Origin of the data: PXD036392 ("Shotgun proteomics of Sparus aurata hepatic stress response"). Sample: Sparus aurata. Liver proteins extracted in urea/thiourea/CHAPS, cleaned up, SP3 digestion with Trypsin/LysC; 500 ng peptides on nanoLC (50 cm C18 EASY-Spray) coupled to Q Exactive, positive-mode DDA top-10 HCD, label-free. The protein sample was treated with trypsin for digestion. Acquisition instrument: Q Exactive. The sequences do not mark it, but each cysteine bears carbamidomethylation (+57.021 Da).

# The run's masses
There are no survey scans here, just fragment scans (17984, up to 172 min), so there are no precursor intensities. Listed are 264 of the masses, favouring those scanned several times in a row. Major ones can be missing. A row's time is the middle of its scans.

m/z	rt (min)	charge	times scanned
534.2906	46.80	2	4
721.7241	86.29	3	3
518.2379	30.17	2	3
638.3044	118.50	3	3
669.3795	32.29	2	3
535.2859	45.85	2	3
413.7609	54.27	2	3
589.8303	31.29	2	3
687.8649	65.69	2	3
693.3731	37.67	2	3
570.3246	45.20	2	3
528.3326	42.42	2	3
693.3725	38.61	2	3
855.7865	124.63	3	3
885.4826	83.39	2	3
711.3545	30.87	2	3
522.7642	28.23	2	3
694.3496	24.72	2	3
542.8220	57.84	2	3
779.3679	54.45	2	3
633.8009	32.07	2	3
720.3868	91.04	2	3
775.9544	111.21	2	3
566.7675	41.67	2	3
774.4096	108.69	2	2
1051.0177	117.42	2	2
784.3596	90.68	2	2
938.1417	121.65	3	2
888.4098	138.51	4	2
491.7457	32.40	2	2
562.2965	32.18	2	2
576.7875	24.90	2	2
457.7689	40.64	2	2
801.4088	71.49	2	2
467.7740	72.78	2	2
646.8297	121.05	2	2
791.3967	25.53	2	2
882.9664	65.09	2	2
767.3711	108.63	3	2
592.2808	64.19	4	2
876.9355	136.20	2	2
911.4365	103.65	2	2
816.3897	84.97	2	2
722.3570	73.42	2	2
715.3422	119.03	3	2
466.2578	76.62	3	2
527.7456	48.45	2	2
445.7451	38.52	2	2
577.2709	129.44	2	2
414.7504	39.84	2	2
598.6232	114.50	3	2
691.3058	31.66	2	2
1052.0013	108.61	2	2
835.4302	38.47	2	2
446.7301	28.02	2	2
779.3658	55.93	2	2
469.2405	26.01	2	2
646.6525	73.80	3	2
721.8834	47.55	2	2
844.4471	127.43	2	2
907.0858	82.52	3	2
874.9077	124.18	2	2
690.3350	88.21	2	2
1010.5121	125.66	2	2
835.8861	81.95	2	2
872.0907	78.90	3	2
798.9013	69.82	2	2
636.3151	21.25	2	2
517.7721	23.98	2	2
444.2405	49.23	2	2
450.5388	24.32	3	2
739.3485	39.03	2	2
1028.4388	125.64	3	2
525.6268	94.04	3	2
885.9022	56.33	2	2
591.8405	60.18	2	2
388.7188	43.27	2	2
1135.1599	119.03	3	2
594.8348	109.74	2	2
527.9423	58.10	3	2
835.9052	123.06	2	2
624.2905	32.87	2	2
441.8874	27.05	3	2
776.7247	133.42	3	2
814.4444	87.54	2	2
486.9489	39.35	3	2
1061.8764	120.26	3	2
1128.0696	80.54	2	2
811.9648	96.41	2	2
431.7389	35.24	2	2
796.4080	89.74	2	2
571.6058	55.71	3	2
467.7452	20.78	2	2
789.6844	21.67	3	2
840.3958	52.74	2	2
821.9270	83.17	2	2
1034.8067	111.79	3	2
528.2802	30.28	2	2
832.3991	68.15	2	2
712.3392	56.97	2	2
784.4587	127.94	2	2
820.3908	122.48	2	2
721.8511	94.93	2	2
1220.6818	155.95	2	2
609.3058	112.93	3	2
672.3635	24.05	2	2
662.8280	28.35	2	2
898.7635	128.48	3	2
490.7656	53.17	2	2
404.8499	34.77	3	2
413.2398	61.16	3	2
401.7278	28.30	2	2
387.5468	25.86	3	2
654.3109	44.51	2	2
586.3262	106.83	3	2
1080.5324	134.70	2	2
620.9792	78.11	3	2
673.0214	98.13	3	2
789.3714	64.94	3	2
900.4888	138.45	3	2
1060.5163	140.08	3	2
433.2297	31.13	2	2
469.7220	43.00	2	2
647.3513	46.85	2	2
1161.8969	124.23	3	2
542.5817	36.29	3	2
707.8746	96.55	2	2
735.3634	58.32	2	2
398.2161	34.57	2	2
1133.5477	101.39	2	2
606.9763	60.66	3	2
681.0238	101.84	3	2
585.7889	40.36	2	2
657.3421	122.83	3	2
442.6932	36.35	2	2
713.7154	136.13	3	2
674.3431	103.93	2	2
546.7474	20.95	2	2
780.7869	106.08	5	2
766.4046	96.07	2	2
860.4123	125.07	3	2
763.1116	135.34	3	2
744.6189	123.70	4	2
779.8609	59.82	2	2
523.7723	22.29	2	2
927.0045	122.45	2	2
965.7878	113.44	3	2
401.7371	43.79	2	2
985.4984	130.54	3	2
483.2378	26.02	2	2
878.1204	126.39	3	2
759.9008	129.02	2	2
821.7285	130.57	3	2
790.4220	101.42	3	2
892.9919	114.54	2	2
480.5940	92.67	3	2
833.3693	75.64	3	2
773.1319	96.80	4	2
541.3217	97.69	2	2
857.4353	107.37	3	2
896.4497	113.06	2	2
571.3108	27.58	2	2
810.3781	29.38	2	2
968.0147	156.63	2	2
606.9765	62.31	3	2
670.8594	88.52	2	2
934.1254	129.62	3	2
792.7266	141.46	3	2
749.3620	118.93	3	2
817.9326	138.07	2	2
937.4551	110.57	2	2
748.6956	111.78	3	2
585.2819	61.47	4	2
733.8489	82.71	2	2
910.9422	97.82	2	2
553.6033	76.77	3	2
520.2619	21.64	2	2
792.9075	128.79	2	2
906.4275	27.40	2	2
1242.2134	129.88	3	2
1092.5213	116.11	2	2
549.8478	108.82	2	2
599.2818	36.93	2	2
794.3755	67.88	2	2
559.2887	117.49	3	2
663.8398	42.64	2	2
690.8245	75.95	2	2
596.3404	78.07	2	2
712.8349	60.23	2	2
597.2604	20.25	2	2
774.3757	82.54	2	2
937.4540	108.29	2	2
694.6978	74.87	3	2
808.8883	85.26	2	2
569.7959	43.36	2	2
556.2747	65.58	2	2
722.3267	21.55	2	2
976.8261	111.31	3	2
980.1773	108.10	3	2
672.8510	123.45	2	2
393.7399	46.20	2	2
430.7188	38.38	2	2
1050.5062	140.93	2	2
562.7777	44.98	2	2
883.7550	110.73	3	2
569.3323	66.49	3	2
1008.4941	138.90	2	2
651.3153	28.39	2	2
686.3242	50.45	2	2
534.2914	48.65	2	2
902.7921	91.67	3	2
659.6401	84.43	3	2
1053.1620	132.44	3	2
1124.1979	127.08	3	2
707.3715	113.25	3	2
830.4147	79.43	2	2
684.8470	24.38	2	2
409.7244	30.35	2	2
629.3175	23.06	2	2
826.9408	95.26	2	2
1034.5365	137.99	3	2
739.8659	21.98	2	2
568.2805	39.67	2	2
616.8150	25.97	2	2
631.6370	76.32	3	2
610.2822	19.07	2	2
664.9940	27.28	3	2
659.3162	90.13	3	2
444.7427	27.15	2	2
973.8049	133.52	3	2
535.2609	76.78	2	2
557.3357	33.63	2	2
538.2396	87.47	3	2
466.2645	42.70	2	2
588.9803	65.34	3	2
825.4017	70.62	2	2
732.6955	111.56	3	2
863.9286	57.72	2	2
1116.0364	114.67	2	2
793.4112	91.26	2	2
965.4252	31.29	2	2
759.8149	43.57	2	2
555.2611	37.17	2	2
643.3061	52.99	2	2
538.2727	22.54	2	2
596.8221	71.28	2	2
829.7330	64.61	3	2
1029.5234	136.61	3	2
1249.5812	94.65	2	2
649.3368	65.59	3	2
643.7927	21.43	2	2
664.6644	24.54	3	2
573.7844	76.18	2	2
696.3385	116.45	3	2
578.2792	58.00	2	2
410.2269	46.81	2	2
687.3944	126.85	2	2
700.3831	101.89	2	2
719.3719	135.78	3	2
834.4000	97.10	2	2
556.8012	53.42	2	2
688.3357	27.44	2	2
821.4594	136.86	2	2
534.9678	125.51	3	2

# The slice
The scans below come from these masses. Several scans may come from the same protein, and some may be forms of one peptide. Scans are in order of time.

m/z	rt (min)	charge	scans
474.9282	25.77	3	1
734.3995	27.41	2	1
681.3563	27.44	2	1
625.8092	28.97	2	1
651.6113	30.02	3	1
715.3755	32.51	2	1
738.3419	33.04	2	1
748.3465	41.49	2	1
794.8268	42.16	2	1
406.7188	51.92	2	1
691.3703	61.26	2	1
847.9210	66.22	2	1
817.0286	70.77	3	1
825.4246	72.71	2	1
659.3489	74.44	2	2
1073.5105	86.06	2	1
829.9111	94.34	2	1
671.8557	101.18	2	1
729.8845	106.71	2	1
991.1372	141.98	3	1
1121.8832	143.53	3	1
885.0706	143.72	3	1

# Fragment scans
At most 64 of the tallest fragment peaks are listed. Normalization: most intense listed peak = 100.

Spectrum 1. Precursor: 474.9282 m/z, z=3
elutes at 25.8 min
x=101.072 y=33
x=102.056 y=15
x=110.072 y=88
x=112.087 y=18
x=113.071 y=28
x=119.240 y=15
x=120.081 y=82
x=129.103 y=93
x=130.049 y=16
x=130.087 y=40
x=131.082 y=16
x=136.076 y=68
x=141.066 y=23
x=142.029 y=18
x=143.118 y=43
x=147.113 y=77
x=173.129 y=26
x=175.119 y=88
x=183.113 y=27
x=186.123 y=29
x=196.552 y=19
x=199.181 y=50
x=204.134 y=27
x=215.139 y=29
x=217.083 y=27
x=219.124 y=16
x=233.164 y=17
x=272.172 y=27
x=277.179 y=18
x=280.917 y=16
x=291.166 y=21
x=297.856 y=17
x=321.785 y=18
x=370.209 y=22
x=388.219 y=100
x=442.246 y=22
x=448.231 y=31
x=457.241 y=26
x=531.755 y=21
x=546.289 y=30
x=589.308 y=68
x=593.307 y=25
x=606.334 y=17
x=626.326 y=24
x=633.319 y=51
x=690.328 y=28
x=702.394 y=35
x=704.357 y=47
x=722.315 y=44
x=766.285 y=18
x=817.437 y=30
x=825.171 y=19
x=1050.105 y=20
Fragment ions:
147.113 y1
204.134 y2
291.166 y3
388.219 y4
546.289 y6
633.319 y7
704.357 y8
817.437 y9
606.334 b5
129.103 y1-H2O
130.087 y1-NH3
186.123 y2-H2O
370.209 y4-H2O
457.241 y5-H2O
589.308 b5-NH3
702.394 b6-NH3
101.072 a1
110.072 immonium H
Candidate sequences: {"QVQHILASASPSGK": "high, 99%"}

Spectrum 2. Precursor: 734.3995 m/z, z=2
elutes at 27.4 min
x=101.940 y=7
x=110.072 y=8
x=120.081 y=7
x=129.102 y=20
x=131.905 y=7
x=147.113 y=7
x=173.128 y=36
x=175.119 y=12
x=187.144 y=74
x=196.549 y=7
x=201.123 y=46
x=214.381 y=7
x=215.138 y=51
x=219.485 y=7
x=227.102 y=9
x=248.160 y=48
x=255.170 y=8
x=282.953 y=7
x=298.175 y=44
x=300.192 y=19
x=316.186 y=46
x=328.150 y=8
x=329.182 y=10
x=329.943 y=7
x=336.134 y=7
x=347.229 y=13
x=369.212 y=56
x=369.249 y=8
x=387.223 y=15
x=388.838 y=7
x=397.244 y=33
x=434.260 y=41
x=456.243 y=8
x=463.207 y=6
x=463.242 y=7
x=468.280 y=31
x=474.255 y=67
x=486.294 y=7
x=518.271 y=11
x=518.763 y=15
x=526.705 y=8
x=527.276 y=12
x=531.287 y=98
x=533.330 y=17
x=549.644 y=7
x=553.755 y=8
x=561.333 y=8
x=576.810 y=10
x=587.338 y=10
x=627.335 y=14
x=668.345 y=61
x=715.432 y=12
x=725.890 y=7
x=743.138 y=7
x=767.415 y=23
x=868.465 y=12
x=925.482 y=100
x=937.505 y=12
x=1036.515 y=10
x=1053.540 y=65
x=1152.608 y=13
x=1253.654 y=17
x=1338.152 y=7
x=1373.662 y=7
Fragment ions:
175.119 y1
531.287 y5
668.345 y6
767.415 y7
868.465 y8
925.482 y9
463.242 y9 2+
1053.540 y10
527.276 y10 2+
1152.608 y11
576.810 y11 2+
1253.654 y12
627.335 y12 2+
215.138 b2
316.186 b3
937.505 b9
1036.515 y10-NH3
518.271 y10-H2O 2+
518.763 y10-NH3 2+
298.175 b3-H2O
397.244 b4-H2O
187.144 a2
725.890 prec-NH3 2+
173.128 int TV-CO
201.123 int TV
329.182 int TVQ
110.072 immonium H
Candidate sequences: {"TITVQGTVHPSATR": "high, 99%"}

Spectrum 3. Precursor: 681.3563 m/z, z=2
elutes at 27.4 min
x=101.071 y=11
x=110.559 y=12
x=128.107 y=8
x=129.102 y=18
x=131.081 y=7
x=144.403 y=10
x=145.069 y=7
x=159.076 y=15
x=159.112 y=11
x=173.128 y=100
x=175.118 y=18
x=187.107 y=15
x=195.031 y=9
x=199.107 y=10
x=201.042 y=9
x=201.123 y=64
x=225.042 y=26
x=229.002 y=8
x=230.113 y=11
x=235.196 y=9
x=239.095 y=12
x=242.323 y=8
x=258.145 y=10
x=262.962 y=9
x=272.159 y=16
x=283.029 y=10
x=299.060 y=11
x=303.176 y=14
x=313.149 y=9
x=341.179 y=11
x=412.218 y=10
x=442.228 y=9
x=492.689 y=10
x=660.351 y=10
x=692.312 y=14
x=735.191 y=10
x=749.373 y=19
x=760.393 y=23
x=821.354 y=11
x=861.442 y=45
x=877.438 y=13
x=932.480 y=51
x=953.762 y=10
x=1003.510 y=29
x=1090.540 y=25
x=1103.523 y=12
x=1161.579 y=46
Fragment ions:
175.118 y1
303.176 y2
760.393 y6
861.442 y7
932.480 y8
1003.510 y9
1090.540 y10
1161.579 y11
201.123 b2
272.159 b3
341.179 b4-H2O
412.218 b5-H2O
173.128 a2
131.081 int AS-CO
159.076 int AS
230.113 int ASA
258.145 int VAS
101.071 immonium Q
Candidate sequences: {"TVASAATTNEIQR": "high, 99%"}

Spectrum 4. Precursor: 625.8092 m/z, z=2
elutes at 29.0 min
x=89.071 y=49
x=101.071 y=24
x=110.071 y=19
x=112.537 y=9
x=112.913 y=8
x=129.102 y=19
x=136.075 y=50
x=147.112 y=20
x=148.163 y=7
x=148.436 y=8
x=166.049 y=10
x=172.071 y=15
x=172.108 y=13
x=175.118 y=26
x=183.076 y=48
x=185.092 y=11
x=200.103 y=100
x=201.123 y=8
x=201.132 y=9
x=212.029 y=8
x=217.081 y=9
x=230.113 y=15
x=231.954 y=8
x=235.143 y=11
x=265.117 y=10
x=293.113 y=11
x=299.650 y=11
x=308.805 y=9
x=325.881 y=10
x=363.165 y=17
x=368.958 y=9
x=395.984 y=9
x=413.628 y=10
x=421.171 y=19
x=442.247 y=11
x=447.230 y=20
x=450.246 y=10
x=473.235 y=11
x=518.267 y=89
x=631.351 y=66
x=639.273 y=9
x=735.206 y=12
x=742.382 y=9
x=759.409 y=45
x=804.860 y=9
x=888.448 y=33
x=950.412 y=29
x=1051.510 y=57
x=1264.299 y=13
Fragment ions:
175.118 y1
447.230 y4
518.267 y5
631.351 y6
759.409 y7
888.448 y8
1051.510 y9
200.103 b2
363.165 b3
742.382 y7-NH3
183.076 b2-NH3
172.108 a2
265.117 int YE-CO
293.113 int YE
421.171 int QYE
101.071 immonium Q
136.075 immonium Y
Candidate sequences: {"AQYEQIAANSR": "high, 99%"}

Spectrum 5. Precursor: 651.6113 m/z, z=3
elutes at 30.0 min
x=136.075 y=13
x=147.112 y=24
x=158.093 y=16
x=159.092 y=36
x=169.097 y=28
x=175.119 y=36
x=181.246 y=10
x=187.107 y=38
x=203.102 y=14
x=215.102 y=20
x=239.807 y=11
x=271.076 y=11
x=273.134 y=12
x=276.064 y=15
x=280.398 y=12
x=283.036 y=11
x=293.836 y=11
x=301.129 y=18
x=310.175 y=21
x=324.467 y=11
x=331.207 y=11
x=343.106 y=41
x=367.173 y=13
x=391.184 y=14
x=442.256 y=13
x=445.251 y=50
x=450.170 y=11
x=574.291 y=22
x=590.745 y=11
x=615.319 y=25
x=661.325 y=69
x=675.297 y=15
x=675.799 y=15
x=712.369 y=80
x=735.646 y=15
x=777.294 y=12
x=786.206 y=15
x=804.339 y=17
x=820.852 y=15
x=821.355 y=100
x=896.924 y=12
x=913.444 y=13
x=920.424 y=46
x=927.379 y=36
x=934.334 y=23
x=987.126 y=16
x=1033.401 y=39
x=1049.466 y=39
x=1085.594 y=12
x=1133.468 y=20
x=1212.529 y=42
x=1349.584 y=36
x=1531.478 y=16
Fragment ions:
175.119 y1
331.207 y3
445.251 y4
574.291 y5
661.325 y6
821.355 y7
920.424 y8
1049.466 y9
1212.529 y10
1349.584 y11
675.297 y11 2+
927.379 y15 2+
215.102 b2
1033.401 b8
158.093 y1-NH3
187.107 a2
273.134 int HY-CO
276.064 int DC
301.129 int HY
367.173 int TQH
136.075 immonium Y
675.799 y11 2+ isotope
Candidate sequences: {"VDCTQHYEVCSENGVR": "high, 99%"}

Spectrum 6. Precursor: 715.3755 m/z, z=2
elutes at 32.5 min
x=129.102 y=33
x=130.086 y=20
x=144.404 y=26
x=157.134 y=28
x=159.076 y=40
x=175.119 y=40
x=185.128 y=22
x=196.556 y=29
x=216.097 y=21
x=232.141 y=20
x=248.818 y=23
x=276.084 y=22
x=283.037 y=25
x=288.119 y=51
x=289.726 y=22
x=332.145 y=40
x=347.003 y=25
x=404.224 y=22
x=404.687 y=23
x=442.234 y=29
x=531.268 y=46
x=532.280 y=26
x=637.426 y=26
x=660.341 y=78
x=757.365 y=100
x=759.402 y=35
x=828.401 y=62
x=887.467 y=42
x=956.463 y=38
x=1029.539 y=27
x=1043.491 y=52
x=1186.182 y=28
Fragment ions:
175.119 y1
404.224 y4
532.280 y6
660.341 y7
759.402 y8
887.467 y9
1029.539 y11
185.128 b2
157.134 a2
288.119 int ATD
Candidate sequences: {"LATDAAQVQGATGAR": "high, 99%"}

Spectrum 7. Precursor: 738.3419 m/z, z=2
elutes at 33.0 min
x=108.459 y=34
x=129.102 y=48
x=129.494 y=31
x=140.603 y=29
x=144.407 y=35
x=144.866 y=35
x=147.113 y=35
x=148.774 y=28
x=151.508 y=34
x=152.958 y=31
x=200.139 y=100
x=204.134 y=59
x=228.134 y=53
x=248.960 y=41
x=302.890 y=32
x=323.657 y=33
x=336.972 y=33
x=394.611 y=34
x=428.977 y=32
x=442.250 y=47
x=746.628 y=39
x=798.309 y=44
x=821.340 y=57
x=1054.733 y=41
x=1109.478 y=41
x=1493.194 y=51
Fragment ions:
147.113 y1
204.134 y2
821.340 y7
228.134 b2
1109.478 b10
129.102 y1-H2O
200.139 a2
Candidate sequences: {"NLEGQLHSDDYGK": "fairly high, 90%"}

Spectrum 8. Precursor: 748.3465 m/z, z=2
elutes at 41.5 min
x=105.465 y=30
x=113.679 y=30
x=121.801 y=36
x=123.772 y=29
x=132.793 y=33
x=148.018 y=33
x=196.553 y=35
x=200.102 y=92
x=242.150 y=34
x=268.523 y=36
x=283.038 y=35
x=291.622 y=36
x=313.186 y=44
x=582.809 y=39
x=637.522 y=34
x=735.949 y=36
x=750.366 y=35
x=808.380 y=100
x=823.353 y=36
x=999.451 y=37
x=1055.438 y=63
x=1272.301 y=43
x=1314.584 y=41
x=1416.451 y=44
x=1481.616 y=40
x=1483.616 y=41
Fragment ions:
808.380 y7
1055.438 y9
200.102 b3
313.186 b4
242.150 int GAL
Candidate sequences: {"AGALQCSPNDSFTK": "fairly high, 90%"}

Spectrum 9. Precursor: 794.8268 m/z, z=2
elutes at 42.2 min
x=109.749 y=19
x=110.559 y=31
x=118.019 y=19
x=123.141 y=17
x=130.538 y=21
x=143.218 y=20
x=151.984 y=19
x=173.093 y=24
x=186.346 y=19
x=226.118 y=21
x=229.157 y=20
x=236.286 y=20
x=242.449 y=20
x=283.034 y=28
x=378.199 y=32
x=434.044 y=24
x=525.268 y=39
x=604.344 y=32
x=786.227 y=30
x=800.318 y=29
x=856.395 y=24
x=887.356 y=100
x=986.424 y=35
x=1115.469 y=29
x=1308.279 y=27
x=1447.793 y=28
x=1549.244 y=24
Fragment ions:
378.199 y4
525.268 y5
800.318 y7
887.356 y8
986.424 y9
1115.469 y10
173.093 b2
226.118 b3-H2O
Candidate sequences: {"ATADDEVSCDFGSSK": "high, 99%"}

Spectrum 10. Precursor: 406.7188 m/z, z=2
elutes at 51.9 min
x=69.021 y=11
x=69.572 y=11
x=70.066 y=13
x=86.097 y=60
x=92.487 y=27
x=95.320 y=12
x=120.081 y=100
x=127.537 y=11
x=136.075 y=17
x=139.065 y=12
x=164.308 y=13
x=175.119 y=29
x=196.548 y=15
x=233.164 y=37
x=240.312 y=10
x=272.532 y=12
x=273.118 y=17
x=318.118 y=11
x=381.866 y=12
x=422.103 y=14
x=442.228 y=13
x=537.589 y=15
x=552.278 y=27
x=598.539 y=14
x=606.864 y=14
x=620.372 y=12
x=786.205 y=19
Fragment ions: no assignments
Candidate sequences: no reliable match

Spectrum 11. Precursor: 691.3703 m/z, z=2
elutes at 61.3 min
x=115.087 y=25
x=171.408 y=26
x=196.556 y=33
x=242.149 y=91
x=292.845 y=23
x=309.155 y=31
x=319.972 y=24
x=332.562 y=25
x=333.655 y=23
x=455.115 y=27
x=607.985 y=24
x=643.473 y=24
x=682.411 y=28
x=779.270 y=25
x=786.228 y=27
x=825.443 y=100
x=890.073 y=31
Fragment ions:
825.443 y7
242.149 b2
Candidate sequences: {"LQVTDPEPEVVR": "low, 60%"}

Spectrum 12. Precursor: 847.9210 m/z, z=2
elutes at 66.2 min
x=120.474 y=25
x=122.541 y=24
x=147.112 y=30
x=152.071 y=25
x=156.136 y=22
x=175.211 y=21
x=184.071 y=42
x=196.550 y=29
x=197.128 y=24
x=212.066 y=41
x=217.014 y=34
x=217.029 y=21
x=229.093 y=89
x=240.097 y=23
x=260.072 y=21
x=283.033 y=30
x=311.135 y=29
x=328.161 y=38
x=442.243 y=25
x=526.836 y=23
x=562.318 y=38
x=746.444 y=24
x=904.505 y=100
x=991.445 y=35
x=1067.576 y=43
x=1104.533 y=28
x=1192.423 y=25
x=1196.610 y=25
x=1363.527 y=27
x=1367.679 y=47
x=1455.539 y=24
Fragment ions:
147.112 y1
562.318 y5
746.444 y7
904.505 y9
1067.576 y10
1196.610 y11
1367.679 y13
229.093 b2
328.161 b3
212.066 b2-NH3
311.135 b3-NH3
Candidate sequences: {"NNVGNEYSAALTQSVK": "high, 99%"}

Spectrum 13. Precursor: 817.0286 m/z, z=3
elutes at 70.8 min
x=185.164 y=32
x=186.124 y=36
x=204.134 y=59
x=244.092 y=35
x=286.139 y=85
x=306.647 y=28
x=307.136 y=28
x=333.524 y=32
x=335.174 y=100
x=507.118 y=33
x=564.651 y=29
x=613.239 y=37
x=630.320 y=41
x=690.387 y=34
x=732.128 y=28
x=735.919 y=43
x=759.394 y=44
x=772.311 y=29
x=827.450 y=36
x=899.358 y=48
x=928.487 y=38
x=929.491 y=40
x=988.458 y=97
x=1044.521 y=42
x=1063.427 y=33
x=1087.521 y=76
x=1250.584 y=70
Fragment ions:
204.134 y2
335.174 y3
690.387 y6
827.450 y7
928.487 y8
613.239 b5
899.358 b9
186.124 y2-H2O
929.491 y8 isotope
Candidate sequences: {"SSWHDASAGYNETDTHLEIMGK": "fairly high, 90%"}

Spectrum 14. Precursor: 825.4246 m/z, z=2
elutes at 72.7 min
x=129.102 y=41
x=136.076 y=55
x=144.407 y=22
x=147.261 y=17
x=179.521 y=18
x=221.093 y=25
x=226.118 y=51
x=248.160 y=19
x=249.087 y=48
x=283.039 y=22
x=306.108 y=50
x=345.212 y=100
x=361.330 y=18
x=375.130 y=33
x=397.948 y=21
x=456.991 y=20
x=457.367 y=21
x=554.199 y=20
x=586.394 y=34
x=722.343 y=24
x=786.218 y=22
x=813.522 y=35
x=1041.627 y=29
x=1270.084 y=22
Fragment ions:
248.160 y2
722.343 y6
129.102 y1-H2O
Candidate sequences: {"KIEGGIQTTEDVMTK": "low, 60%"}

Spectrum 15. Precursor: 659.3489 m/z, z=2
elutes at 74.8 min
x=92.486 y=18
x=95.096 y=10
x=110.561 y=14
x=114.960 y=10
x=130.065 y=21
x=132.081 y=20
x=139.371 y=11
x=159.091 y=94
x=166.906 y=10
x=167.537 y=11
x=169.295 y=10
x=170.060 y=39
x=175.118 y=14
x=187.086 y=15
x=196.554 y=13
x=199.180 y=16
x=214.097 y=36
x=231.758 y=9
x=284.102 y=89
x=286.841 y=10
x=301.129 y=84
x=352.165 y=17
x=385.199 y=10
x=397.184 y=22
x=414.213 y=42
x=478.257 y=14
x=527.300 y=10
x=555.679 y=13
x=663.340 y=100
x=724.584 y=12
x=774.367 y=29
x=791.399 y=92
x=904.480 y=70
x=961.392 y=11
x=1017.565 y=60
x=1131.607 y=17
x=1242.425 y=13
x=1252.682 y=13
Fragment ions:
175.118 y1
478.257 y4
663.340 y6
791.399 y7
904.480 y8
1017.565 y9
1131.607 y10
301.129 b2
414.213 b3
527.300 b4
774.367 y7-NH3
284.102 b2-NH3
397.184 b3-NH3
159.091 immonium W
Candidate sequences: {"WNLLQGQTTTR": "high, 99%"}

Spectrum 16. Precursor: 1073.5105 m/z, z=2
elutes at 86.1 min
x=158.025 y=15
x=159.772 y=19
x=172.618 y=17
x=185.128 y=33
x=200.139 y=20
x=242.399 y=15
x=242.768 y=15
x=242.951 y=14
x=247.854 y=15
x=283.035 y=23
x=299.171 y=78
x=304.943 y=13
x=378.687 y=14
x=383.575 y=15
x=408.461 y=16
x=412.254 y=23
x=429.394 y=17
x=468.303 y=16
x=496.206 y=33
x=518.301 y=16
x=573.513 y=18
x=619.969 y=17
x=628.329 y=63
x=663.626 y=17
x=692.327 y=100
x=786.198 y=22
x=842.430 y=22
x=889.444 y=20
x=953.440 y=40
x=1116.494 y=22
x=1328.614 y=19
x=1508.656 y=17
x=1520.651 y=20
Fragment ions:
496.206 y4
692.327 y6
953.440 y9
1116.494 y10
185.128 b2
299.171 b3
412.254 b4
842.430 b8
628.329 y6-CH4SO
889.444 y9-CH4SO
Candidate sequences: {"AINISQQSTSYGGFPVDSM[Oxidation]K": "fairly high, 90%"}

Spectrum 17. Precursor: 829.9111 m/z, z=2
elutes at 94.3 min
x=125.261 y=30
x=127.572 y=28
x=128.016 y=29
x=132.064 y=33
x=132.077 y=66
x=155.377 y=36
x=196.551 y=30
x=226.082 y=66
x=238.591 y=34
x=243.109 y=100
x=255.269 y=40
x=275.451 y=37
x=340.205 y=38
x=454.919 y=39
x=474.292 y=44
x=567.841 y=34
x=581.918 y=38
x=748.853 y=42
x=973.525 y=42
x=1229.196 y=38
Fragment ions:
474.292 y4
973.525 y9
243.109 b2
226.082 b2-NH3
Candidate sequences: {"NQADAWNNSAIDLVK": "low, 60%"}

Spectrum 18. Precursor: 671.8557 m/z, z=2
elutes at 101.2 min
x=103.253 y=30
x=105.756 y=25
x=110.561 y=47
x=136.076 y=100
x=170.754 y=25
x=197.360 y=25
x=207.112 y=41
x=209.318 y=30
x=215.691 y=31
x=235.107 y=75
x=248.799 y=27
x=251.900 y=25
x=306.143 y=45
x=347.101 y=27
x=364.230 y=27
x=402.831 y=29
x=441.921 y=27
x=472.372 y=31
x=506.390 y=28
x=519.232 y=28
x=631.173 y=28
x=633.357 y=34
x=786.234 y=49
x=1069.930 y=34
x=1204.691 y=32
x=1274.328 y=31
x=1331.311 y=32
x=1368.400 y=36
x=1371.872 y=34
Fragment ions:
633.357 y5
235.107 b2
306.143 b3
207.112 a2
136.076 immonium Y
Candidate sequences: {"YAALYQPLFEK": "fairly high, 90%"}

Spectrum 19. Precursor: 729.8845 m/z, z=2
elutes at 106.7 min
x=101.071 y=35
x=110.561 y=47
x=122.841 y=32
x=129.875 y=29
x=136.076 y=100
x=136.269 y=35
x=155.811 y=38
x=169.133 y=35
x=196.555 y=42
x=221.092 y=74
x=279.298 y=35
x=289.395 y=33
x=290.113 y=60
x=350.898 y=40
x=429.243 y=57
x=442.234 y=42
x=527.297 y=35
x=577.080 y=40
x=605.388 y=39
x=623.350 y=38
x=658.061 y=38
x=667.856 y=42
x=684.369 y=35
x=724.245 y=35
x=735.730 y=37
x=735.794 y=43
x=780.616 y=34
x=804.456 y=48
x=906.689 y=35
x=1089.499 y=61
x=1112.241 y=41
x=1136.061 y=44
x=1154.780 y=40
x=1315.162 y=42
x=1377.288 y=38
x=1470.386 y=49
Fragment ions:
429.243 y4
804.456 y7
221.092 b2
290.113 b3-H2O
101.071 immonium Q
136.076 immonium Y
Candidate sequences: {"YGSVFTVYLGPQK": "fairly high, 90%"}

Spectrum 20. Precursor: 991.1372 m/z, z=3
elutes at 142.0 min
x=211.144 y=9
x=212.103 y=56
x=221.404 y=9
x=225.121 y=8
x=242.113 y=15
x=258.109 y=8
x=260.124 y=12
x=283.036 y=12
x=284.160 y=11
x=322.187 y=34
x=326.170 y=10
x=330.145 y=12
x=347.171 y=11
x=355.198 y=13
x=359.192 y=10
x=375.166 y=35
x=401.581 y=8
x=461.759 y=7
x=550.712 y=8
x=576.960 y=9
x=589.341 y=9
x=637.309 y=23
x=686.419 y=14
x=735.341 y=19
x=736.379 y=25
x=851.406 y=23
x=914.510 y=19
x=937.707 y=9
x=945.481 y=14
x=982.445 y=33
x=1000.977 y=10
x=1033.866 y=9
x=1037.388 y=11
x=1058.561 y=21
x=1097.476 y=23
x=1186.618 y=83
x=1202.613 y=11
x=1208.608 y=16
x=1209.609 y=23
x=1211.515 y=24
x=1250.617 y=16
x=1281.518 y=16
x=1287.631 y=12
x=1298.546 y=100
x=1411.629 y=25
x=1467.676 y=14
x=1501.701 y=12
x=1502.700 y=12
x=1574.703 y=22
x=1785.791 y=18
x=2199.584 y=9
Fragment ions:
322.187 y2
637.309 y4
736.379 y5
851.406 y6
982.445 y7
1097.476 y8
1211.515 y9
1298.546 y10
1411.629 y11
1574.703 y12
1785.791 y14
735.341 b7
945.481 b9
1058.561 b10
1186.618 b11
1281.518 y10-NH3
211.144 int PL
212.103 int NP
326.170 int PLD
375.166 int PNY
Candidate sequences: {"SANPLDHPILQPNYLSNDMDVWEFR": "high, 99%"}

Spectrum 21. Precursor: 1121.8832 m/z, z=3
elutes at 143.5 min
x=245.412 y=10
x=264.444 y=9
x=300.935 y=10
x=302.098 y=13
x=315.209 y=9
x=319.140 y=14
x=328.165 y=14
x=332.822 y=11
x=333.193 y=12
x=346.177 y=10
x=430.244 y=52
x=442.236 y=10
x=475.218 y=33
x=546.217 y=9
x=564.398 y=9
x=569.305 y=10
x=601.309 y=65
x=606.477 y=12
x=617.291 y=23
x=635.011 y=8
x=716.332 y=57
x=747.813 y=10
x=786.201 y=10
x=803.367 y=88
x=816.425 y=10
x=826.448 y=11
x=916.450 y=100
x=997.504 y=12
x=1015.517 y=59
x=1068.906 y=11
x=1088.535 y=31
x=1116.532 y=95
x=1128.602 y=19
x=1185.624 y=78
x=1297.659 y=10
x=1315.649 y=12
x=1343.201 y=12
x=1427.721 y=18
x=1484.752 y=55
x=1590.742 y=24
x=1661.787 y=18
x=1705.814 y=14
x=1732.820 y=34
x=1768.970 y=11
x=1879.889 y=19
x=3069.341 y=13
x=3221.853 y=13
Fragment ions:
333.193 y2
430.244 y3
601.309 y5
716.332 y6
803.367 y7
916.450 y8
1015.517 y9
1128.602 y10
1185.624 y11
1427.721 y13
1484.752 y14
302.098 b3
1116.532 b10
1590.742 b14
1661.787 b15
1732.820 b16
1879.889 b17
997.504 y9-H2O
1315.649 b25-H2O 2+
1088.535 a10
319.140 int FGN
328.165 int PTF-H2O
346.177 int PTF
475.218 int PTFE
617.291 int PTFEAA
Candidate sequences: {"GEDFVDRPSIPTFEAAFGNQGLVLSN[Deamidated]GNPWK": "high, 98%"}

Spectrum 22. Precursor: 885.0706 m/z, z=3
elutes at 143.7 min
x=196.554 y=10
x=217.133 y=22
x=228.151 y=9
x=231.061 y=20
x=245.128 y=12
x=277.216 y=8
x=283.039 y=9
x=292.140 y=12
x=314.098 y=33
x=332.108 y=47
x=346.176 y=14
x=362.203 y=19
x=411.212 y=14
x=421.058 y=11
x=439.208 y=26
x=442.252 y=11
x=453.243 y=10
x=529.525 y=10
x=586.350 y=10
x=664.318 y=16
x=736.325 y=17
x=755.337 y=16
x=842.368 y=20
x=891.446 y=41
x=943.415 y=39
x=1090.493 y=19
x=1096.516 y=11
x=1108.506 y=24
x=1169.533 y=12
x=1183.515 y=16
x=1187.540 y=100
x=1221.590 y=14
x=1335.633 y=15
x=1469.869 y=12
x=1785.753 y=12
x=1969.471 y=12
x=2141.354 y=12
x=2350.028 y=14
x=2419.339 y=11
Fragment ions:
362.203 y4
755.337 y7
842.368 y8
943.415 y9
1090.493 y10
1187.540 y11
231.061 b2
332.108 b3
736.325 b7
1108.506 b11
1221.590 b12
1335.633 b13
1169.533 y11-H2O
314.098 b3-H2O
217.133 int FP-CO
245.128 int FP
292.140 int PGH
346.176 int PFT
439.208 int PGHF
453.243 int PGAIN
Candidate sequences: {"DDTLPGHFPGAINMPFTSFMDASGK": "high, 99%"}

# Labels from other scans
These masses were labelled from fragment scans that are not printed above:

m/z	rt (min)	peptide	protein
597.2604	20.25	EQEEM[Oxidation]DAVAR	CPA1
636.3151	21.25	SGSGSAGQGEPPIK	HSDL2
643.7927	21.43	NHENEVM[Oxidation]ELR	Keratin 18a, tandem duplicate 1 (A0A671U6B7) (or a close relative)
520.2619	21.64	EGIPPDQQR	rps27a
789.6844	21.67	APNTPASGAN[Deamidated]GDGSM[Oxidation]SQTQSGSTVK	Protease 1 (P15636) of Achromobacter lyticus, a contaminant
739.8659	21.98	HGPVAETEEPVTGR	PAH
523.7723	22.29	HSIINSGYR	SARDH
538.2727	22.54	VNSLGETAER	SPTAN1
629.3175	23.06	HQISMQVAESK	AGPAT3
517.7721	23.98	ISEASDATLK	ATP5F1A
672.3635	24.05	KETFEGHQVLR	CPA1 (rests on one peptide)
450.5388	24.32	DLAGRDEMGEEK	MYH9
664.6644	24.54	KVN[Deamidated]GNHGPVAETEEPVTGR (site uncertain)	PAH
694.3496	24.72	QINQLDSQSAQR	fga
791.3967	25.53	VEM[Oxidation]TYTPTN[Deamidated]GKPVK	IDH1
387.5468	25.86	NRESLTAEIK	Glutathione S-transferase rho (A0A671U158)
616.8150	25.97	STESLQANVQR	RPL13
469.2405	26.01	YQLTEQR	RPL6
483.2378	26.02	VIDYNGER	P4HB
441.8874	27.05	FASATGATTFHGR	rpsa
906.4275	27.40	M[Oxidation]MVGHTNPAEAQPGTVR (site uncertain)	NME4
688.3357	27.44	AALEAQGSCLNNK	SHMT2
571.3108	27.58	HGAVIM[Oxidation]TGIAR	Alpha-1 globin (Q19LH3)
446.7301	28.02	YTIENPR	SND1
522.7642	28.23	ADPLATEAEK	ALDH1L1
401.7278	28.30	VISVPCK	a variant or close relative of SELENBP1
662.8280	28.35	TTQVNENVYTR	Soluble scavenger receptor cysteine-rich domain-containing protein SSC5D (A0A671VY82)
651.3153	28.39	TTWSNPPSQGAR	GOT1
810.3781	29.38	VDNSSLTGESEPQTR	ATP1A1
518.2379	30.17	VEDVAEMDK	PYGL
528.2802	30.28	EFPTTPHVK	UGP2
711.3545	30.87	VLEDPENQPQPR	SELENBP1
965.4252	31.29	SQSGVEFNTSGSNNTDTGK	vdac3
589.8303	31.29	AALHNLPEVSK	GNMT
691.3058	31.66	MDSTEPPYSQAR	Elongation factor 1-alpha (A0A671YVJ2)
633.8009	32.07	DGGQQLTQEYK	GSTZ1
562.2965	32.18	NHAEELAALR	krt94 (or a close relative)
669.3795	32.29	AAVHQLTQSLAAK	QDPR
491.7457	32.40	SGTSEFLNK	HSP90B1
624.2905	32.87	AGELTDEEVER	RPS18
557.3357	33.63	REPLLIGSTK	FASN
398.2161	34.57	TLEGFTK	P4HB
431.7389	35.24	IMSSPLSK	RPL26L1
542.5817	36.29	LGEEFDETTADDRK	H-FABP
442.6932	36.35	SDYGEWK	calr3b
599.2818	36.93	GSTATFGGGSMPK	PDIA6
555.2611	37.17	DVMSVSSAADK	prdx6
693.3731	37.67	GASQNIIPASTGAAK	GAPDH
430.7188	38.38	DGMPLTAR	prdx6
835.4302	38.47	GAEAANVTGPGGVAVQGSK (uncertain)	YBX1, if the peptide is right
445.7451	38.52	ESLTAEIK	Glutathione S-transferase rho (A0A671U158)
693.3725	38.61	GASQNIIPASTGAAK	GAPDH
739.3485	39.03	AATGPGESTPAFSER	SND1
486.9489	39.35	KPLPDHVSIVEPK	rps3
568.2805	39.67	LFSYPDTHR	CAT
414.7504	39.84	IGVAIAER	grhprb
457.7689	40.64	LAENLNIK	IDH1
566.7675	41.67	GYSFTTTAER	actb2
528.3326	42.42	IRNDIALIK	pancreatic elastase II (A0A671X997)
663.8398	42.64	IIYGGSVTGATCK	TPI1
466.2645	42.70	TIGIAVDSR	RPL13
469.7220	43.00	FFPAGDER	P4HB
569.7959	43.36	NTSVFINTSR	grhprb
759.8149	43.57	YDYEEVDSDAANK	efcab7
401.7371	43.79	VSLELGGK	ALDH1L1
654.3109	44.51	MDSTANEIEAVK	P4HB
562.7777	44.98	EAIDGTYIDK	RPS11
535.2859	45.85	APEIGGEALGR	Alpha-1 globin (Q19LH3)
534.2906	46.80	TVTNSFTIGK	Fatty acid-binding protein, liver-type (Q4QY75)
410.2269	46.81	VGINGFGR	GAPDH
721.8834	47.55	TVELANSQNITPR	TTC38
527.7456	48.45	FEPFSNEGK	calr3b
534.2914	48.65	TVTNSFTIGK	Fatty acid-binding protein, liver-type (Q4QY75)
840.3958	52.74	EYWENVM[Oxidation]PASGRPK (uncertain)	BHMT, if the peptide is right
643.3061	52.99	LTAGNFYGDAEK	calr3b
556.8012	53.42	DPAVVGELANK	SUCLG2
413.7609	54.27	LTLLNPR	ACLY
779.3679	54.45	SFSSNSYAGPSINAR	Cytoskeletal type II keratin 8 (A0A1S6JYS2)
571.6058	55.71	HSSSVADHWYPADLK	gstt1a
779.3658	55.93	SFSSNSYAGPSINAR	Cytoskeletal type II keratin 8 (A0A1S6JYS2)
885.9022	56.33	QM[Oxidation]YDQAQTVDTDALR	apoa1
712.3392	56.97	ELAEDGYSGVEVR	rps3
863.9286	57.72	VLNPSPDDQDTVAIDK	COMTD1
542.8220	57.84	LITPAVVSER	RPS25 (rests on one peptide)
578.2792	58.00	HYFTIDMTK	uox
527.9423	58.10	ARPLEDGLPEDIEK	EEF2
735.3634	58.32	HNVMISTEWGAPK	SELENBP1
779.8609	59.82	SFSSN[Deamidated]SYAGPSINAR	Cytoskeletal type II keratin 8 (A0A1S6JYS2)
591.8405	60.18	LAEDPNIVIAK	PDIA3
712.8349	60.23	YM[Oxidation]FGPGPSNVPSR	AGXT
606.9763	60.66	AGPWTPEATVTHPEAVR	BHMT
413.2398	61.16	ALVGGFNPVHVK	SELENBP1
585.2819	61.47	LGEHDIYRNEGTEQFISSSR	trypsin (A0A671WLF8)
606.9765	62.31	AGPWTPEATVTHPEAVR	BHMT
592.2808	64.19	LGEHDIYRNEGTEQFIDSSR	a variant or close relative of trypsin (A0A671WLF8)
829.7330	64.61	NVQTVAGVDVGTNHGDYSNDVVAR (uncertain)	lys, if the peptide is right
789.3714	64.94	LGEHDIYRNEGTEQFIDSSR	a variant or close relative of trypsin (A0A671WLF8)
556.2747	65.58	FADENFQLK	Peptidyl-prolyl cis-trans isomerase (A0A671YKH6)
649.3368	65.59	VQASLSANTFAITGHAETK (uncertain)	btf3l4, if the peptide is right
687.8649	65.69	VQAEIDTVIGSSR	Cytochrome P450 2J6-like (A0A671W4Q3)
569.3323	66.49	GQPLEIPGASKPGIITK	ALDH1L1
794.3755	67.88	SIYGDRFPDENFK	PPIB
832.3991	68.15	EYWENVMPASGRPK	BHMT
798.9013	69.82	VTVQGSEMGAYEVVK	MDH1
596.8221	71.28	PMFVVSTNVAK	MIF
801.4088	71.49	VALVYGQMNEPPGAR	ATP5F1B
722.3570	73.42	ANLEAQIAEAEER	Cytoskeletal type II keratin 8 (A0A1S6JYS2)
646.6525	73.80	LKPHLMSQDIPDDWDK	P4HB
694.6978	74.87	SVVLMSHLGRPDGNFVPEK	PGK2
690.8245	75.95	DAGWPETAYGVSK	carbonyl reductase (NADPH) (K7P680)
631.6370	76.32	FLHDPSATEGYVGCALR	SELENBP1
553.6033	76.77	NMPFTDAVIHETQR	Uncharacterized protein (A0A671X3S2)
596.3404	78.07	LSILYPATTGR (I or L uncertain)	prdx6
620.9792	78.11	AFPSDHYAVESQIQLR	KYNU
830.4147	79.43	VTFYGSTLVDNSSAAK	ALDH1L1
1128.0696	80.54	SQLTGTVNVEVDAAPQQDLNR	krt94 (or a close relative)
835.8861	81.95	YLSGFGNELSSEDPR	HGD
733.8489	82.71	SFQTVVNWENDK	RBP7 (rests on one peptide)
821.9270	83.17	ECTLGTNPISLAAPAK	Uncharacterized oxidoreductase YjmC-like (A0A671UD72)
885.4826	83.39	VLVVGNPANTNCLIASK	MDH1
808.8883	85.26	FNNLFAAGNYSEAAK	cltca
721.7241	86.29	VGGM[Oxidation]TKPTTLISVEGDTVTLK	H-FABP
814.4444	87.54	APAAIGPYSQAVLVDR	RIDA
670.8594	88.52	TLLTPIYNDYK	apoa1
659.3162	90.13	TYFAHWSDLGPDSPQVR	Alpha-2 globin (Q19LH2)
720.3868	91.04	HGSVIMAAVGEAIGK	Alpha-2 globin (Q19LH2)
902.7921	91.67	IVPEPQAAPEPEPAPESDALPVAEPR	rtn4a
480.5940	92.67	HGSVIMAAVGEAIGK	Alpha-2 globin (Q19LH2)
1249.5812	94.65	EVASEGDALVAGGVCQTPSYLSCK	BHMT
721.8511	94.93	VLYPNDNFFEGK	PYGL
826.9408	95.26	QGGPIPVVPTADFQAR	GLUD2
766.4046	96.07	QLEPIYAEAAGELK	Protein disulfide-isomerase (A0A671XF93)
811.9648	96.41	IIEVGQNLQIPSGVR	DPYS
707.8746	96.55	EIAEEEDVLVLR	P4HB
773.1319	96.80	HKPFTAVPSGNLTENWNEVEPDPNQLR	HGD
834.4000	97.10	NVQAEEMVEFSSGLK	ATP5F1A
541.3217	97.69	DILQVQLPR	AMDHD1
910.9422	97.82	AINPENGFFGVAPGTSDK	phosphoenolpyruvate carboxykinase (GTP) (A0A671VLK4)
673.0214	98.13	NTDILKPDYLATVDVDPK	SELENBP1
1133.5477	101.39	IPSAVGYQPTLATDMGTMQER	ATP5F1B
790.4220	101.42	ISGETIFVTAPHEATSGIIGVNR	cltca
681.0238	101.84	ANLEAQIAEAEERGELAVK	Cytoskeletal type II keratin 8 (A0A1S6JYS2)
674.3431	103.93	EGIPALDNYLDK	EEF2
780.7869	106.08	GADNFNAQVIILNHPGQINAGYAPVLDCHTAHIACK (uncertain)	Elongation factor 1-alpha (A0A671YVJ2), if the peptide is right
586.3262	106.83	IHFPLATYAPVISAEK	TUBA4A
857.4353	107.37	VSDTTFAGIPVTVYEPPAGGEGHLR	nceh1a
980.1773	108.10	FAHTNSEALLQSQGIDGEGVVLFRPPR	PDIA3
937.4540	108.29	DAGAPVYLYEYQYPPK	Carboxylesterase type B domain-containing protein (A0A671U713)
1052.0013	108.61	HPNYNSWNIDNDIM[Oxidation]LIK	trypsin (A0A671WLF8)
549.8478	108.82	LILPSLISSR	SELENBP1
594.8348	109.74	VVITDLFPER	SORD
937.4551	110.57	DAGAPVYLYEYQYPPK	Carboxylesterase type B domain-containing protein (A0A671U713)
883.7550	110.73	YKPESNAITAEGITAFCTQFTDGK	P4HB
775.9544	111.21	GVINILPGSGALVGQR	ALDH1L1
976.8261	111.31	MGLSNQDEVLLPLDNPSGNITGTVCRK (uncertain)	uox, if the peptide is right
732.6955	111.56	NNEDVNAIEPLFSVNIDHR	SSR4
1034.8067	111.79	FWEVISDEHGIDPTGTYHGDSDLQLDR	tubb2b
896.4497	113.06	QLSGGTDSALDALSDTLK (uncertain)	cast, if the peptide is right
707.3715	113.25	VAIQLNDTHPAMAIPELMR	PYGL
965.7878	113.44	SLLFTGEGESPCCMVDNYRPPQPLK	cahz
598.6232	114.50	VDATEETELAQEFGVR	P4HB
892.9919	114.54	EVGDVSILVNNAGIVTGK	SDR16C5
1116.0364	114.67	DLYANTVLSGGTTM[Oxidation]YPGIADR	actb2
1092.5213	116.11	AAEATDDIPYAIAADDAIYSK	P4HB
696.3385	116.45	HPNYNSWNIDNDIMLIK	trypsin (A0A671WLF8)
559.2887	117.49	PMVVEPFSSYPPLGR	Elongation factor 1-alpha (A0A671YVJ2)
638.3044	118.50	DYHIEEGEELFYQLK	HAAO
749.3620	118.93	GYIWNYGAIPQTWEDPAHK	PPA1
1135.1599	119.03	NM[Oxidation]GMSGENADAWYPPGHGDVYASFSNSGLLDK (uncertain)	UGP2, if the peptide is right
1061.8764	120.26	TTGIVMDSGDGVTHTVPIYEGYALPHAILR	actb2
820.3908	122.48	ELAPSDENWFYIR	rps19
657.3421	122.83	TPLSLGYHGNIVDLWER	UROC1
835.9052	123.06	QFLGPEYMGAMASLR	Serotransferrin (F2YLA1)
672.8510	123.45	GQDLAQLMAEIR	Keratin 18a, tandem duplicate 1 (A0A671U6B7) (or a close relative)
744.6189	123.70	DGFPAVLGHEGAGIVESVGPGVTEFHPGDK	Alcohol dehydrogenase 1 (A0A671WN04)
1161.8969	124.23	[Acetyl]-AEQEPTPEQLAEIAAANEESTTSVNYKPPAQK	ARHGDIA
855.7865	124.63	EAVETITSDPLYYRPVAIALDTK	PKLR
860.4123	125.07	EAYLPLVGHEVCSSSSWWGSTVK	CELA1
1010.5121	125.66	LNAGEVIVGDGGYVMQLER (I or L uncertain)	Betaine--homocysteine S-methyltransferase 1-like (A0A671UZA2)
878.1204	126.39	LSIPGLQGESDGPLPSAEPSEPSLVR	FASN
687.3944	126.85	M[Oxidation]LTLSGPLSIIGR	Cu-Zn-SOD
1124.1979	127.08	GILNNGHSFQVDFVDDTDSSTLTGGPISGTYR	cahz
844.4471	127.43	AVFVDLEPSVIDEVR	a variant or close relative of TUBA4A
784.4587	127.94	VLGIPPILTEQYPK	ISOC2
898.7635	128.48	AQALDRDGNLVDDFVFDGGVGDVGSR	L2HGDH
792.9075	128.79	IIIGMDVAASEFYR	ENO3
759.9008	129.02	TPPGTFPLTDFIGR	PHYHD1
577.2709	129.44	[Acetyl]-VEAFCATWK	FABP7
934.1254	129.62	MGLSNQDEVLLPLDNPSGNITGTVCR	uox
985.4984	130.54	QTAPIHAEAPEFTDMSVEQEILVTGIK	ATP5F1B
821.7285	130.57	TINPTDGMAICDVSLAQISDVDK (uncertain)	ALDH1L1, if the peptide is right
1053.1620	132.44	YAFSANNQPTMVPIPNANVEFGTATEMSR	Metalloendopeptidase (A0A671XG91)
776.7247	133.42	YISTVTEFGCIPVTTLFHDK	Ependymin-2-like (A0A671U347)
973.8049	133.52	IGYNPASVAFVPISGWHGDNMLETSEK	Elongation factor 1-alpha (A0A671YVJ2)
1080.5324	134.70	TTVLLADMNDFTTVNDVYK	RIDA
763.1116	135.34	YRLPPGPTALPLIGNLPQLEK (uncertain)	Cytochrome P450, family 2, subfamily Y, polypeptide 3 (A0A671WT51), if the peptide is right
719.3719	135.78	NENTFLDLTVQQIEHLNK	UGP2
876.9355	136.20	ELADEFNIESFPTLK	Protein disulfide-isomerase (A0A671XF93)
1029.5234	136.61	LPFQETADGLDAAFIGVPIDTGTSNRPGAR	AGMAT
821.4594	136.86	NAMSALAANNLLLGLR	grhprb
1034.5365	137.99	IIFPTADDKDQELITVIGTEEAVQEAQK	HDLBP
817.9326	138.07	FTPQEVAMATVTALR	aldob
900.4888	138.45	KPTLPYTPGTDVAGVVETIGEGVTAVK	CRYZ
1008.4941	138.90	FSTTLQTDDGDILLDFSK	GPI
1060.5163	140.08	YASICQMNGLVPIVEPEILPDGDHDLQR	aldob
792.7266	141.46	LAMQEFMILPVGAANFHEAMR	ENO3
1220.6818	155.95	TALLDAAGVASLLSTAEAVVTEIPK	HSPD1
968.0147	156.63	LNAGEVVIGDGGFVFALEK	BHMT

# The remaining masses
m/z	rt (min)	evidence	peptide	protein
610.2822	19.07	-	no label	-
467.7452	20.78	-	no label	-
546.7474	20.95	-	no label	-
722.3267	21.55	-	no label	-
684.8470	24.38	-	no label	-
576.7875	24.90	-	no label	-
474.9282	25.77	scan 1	QVQHILASASPSGK	SEC31B
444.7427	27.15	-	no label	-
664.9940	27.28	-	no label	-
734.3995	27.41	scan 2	TITVQGTVHPSATR	Galectin (A0A671VTX0)
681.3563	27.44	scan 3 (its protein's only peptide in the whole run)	TVASAATTNEIQR	REPS1 (rests on one peptide)
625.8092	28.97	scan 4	AQYEQIAANSR	a variant or close relative of Cytoskeletal type II keratin 8 (A0A1S6JYS2)
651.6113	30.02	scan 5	VDCTQHYEVCSENGVR	TXNDC5
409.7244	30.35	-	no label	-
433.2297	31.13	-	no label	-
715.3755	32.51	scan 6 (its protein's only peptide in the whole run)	LATDAAQVQGATGAR	ABCB4 (rests on one peptide)
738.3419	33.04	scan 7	NLEGQLHSDDYGK	SPTBN2
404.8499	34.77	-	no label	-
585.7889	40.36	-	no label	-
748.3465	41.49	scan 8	AGALQCSPNDSFTK	TLN1
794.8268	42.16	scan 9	ATADDEVSCDFGSSK	SLC25A3
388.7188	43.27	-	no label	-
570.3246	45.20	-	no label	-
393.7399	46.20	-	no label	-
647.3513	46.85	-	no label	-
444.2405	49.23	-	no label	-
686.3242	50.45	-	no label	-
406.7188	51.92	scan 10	no label	-
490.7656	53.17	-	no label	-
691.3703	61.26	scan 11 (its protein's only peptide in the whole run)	LQVTDPEPEVVR (uncertain)	Ig-like domain-containing protein (A0A671V6C9), if the peptide is right (rests on one peptide)
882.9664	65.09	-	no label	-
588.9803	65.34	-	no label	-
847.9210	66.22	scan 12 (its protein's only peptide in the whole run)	NNVGNEYSAALTQSVK	HLA class II histocompatibility antigen, DRB1-4 beta chain-like (A0A671TU64) (rests on one peptide)
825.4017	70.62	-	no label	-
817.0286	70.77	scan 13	SSWHDASAGYNETDTHLEIMGK	GAMT
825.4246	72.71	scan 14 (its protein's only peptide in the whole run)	KIEGGIQTTEDVMTK (uncertain)	Butyrophilin subfamily 1 member A1-like (A0A671UVQ2), if the peptide is right (rests on one peptide)
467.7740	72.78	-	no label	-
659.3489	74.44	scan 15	WNLLQGQTTTR	Cytoskeletal type II keratin 8 (A0A1S6JYS2)
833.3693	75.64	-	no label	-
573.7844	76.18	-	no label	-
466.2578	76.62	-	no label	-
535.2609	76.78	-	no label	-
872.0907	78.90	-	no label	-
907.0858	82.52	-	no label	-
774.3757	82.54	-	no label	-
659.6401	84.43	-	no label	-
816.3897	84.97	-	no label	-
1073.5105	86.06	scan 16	AINISQQSTSYGGFPVDSM[Oxidation]K	Cytoskeletal type II keratin 8 (A0A1S6JYS2)
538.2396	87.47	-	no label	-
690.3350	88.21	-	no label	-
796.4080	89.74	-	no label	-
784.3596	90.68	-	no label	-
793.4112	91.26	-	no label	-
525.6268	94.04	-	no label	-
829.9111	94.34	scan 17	NQADAWNNSAIDLVK (uncertain)	ACOX1, if the peptide is right
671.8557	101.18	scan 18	YAALYQPLFEK	nap1l4a
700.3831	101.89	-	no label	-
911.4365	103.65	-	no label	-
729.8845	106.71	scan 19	YGSVFTVYLGPQK	Uncharacterized protein (A0A671X3S2)
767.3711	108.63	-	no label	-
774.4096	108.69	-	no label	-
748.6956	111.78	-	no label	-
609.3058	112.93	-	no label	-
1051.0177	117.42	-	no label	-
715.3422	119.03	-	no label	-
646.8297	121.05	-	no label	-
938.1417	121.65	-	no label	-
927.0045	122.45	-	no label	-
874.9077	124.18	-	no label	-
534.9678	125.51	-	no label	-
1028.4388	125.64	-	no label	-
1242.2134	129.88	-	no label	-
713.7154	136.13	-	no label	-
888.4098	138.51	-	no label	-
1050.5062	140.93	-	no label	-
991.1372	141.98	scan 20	SANPLDHPILQPNYLSNDMDVWEFR	CHDH
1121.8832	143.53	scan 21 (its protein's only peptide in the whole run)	GEDFVDRPSIPTFEAAFGNQGLVLSN[Deamidated]GNPWK	Cytochrome P450 2J6-like (A0A671VYF1) (rests on one peptide)
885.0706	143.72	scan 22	DDTLPGHFPGAINMPFTSFMDASGK	TST

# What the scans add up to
- Scans 4, 15 and 16: 3 peptides of Cytoskeletal type II keratin 8 (A0A1S6JYS2) or of its close relatives.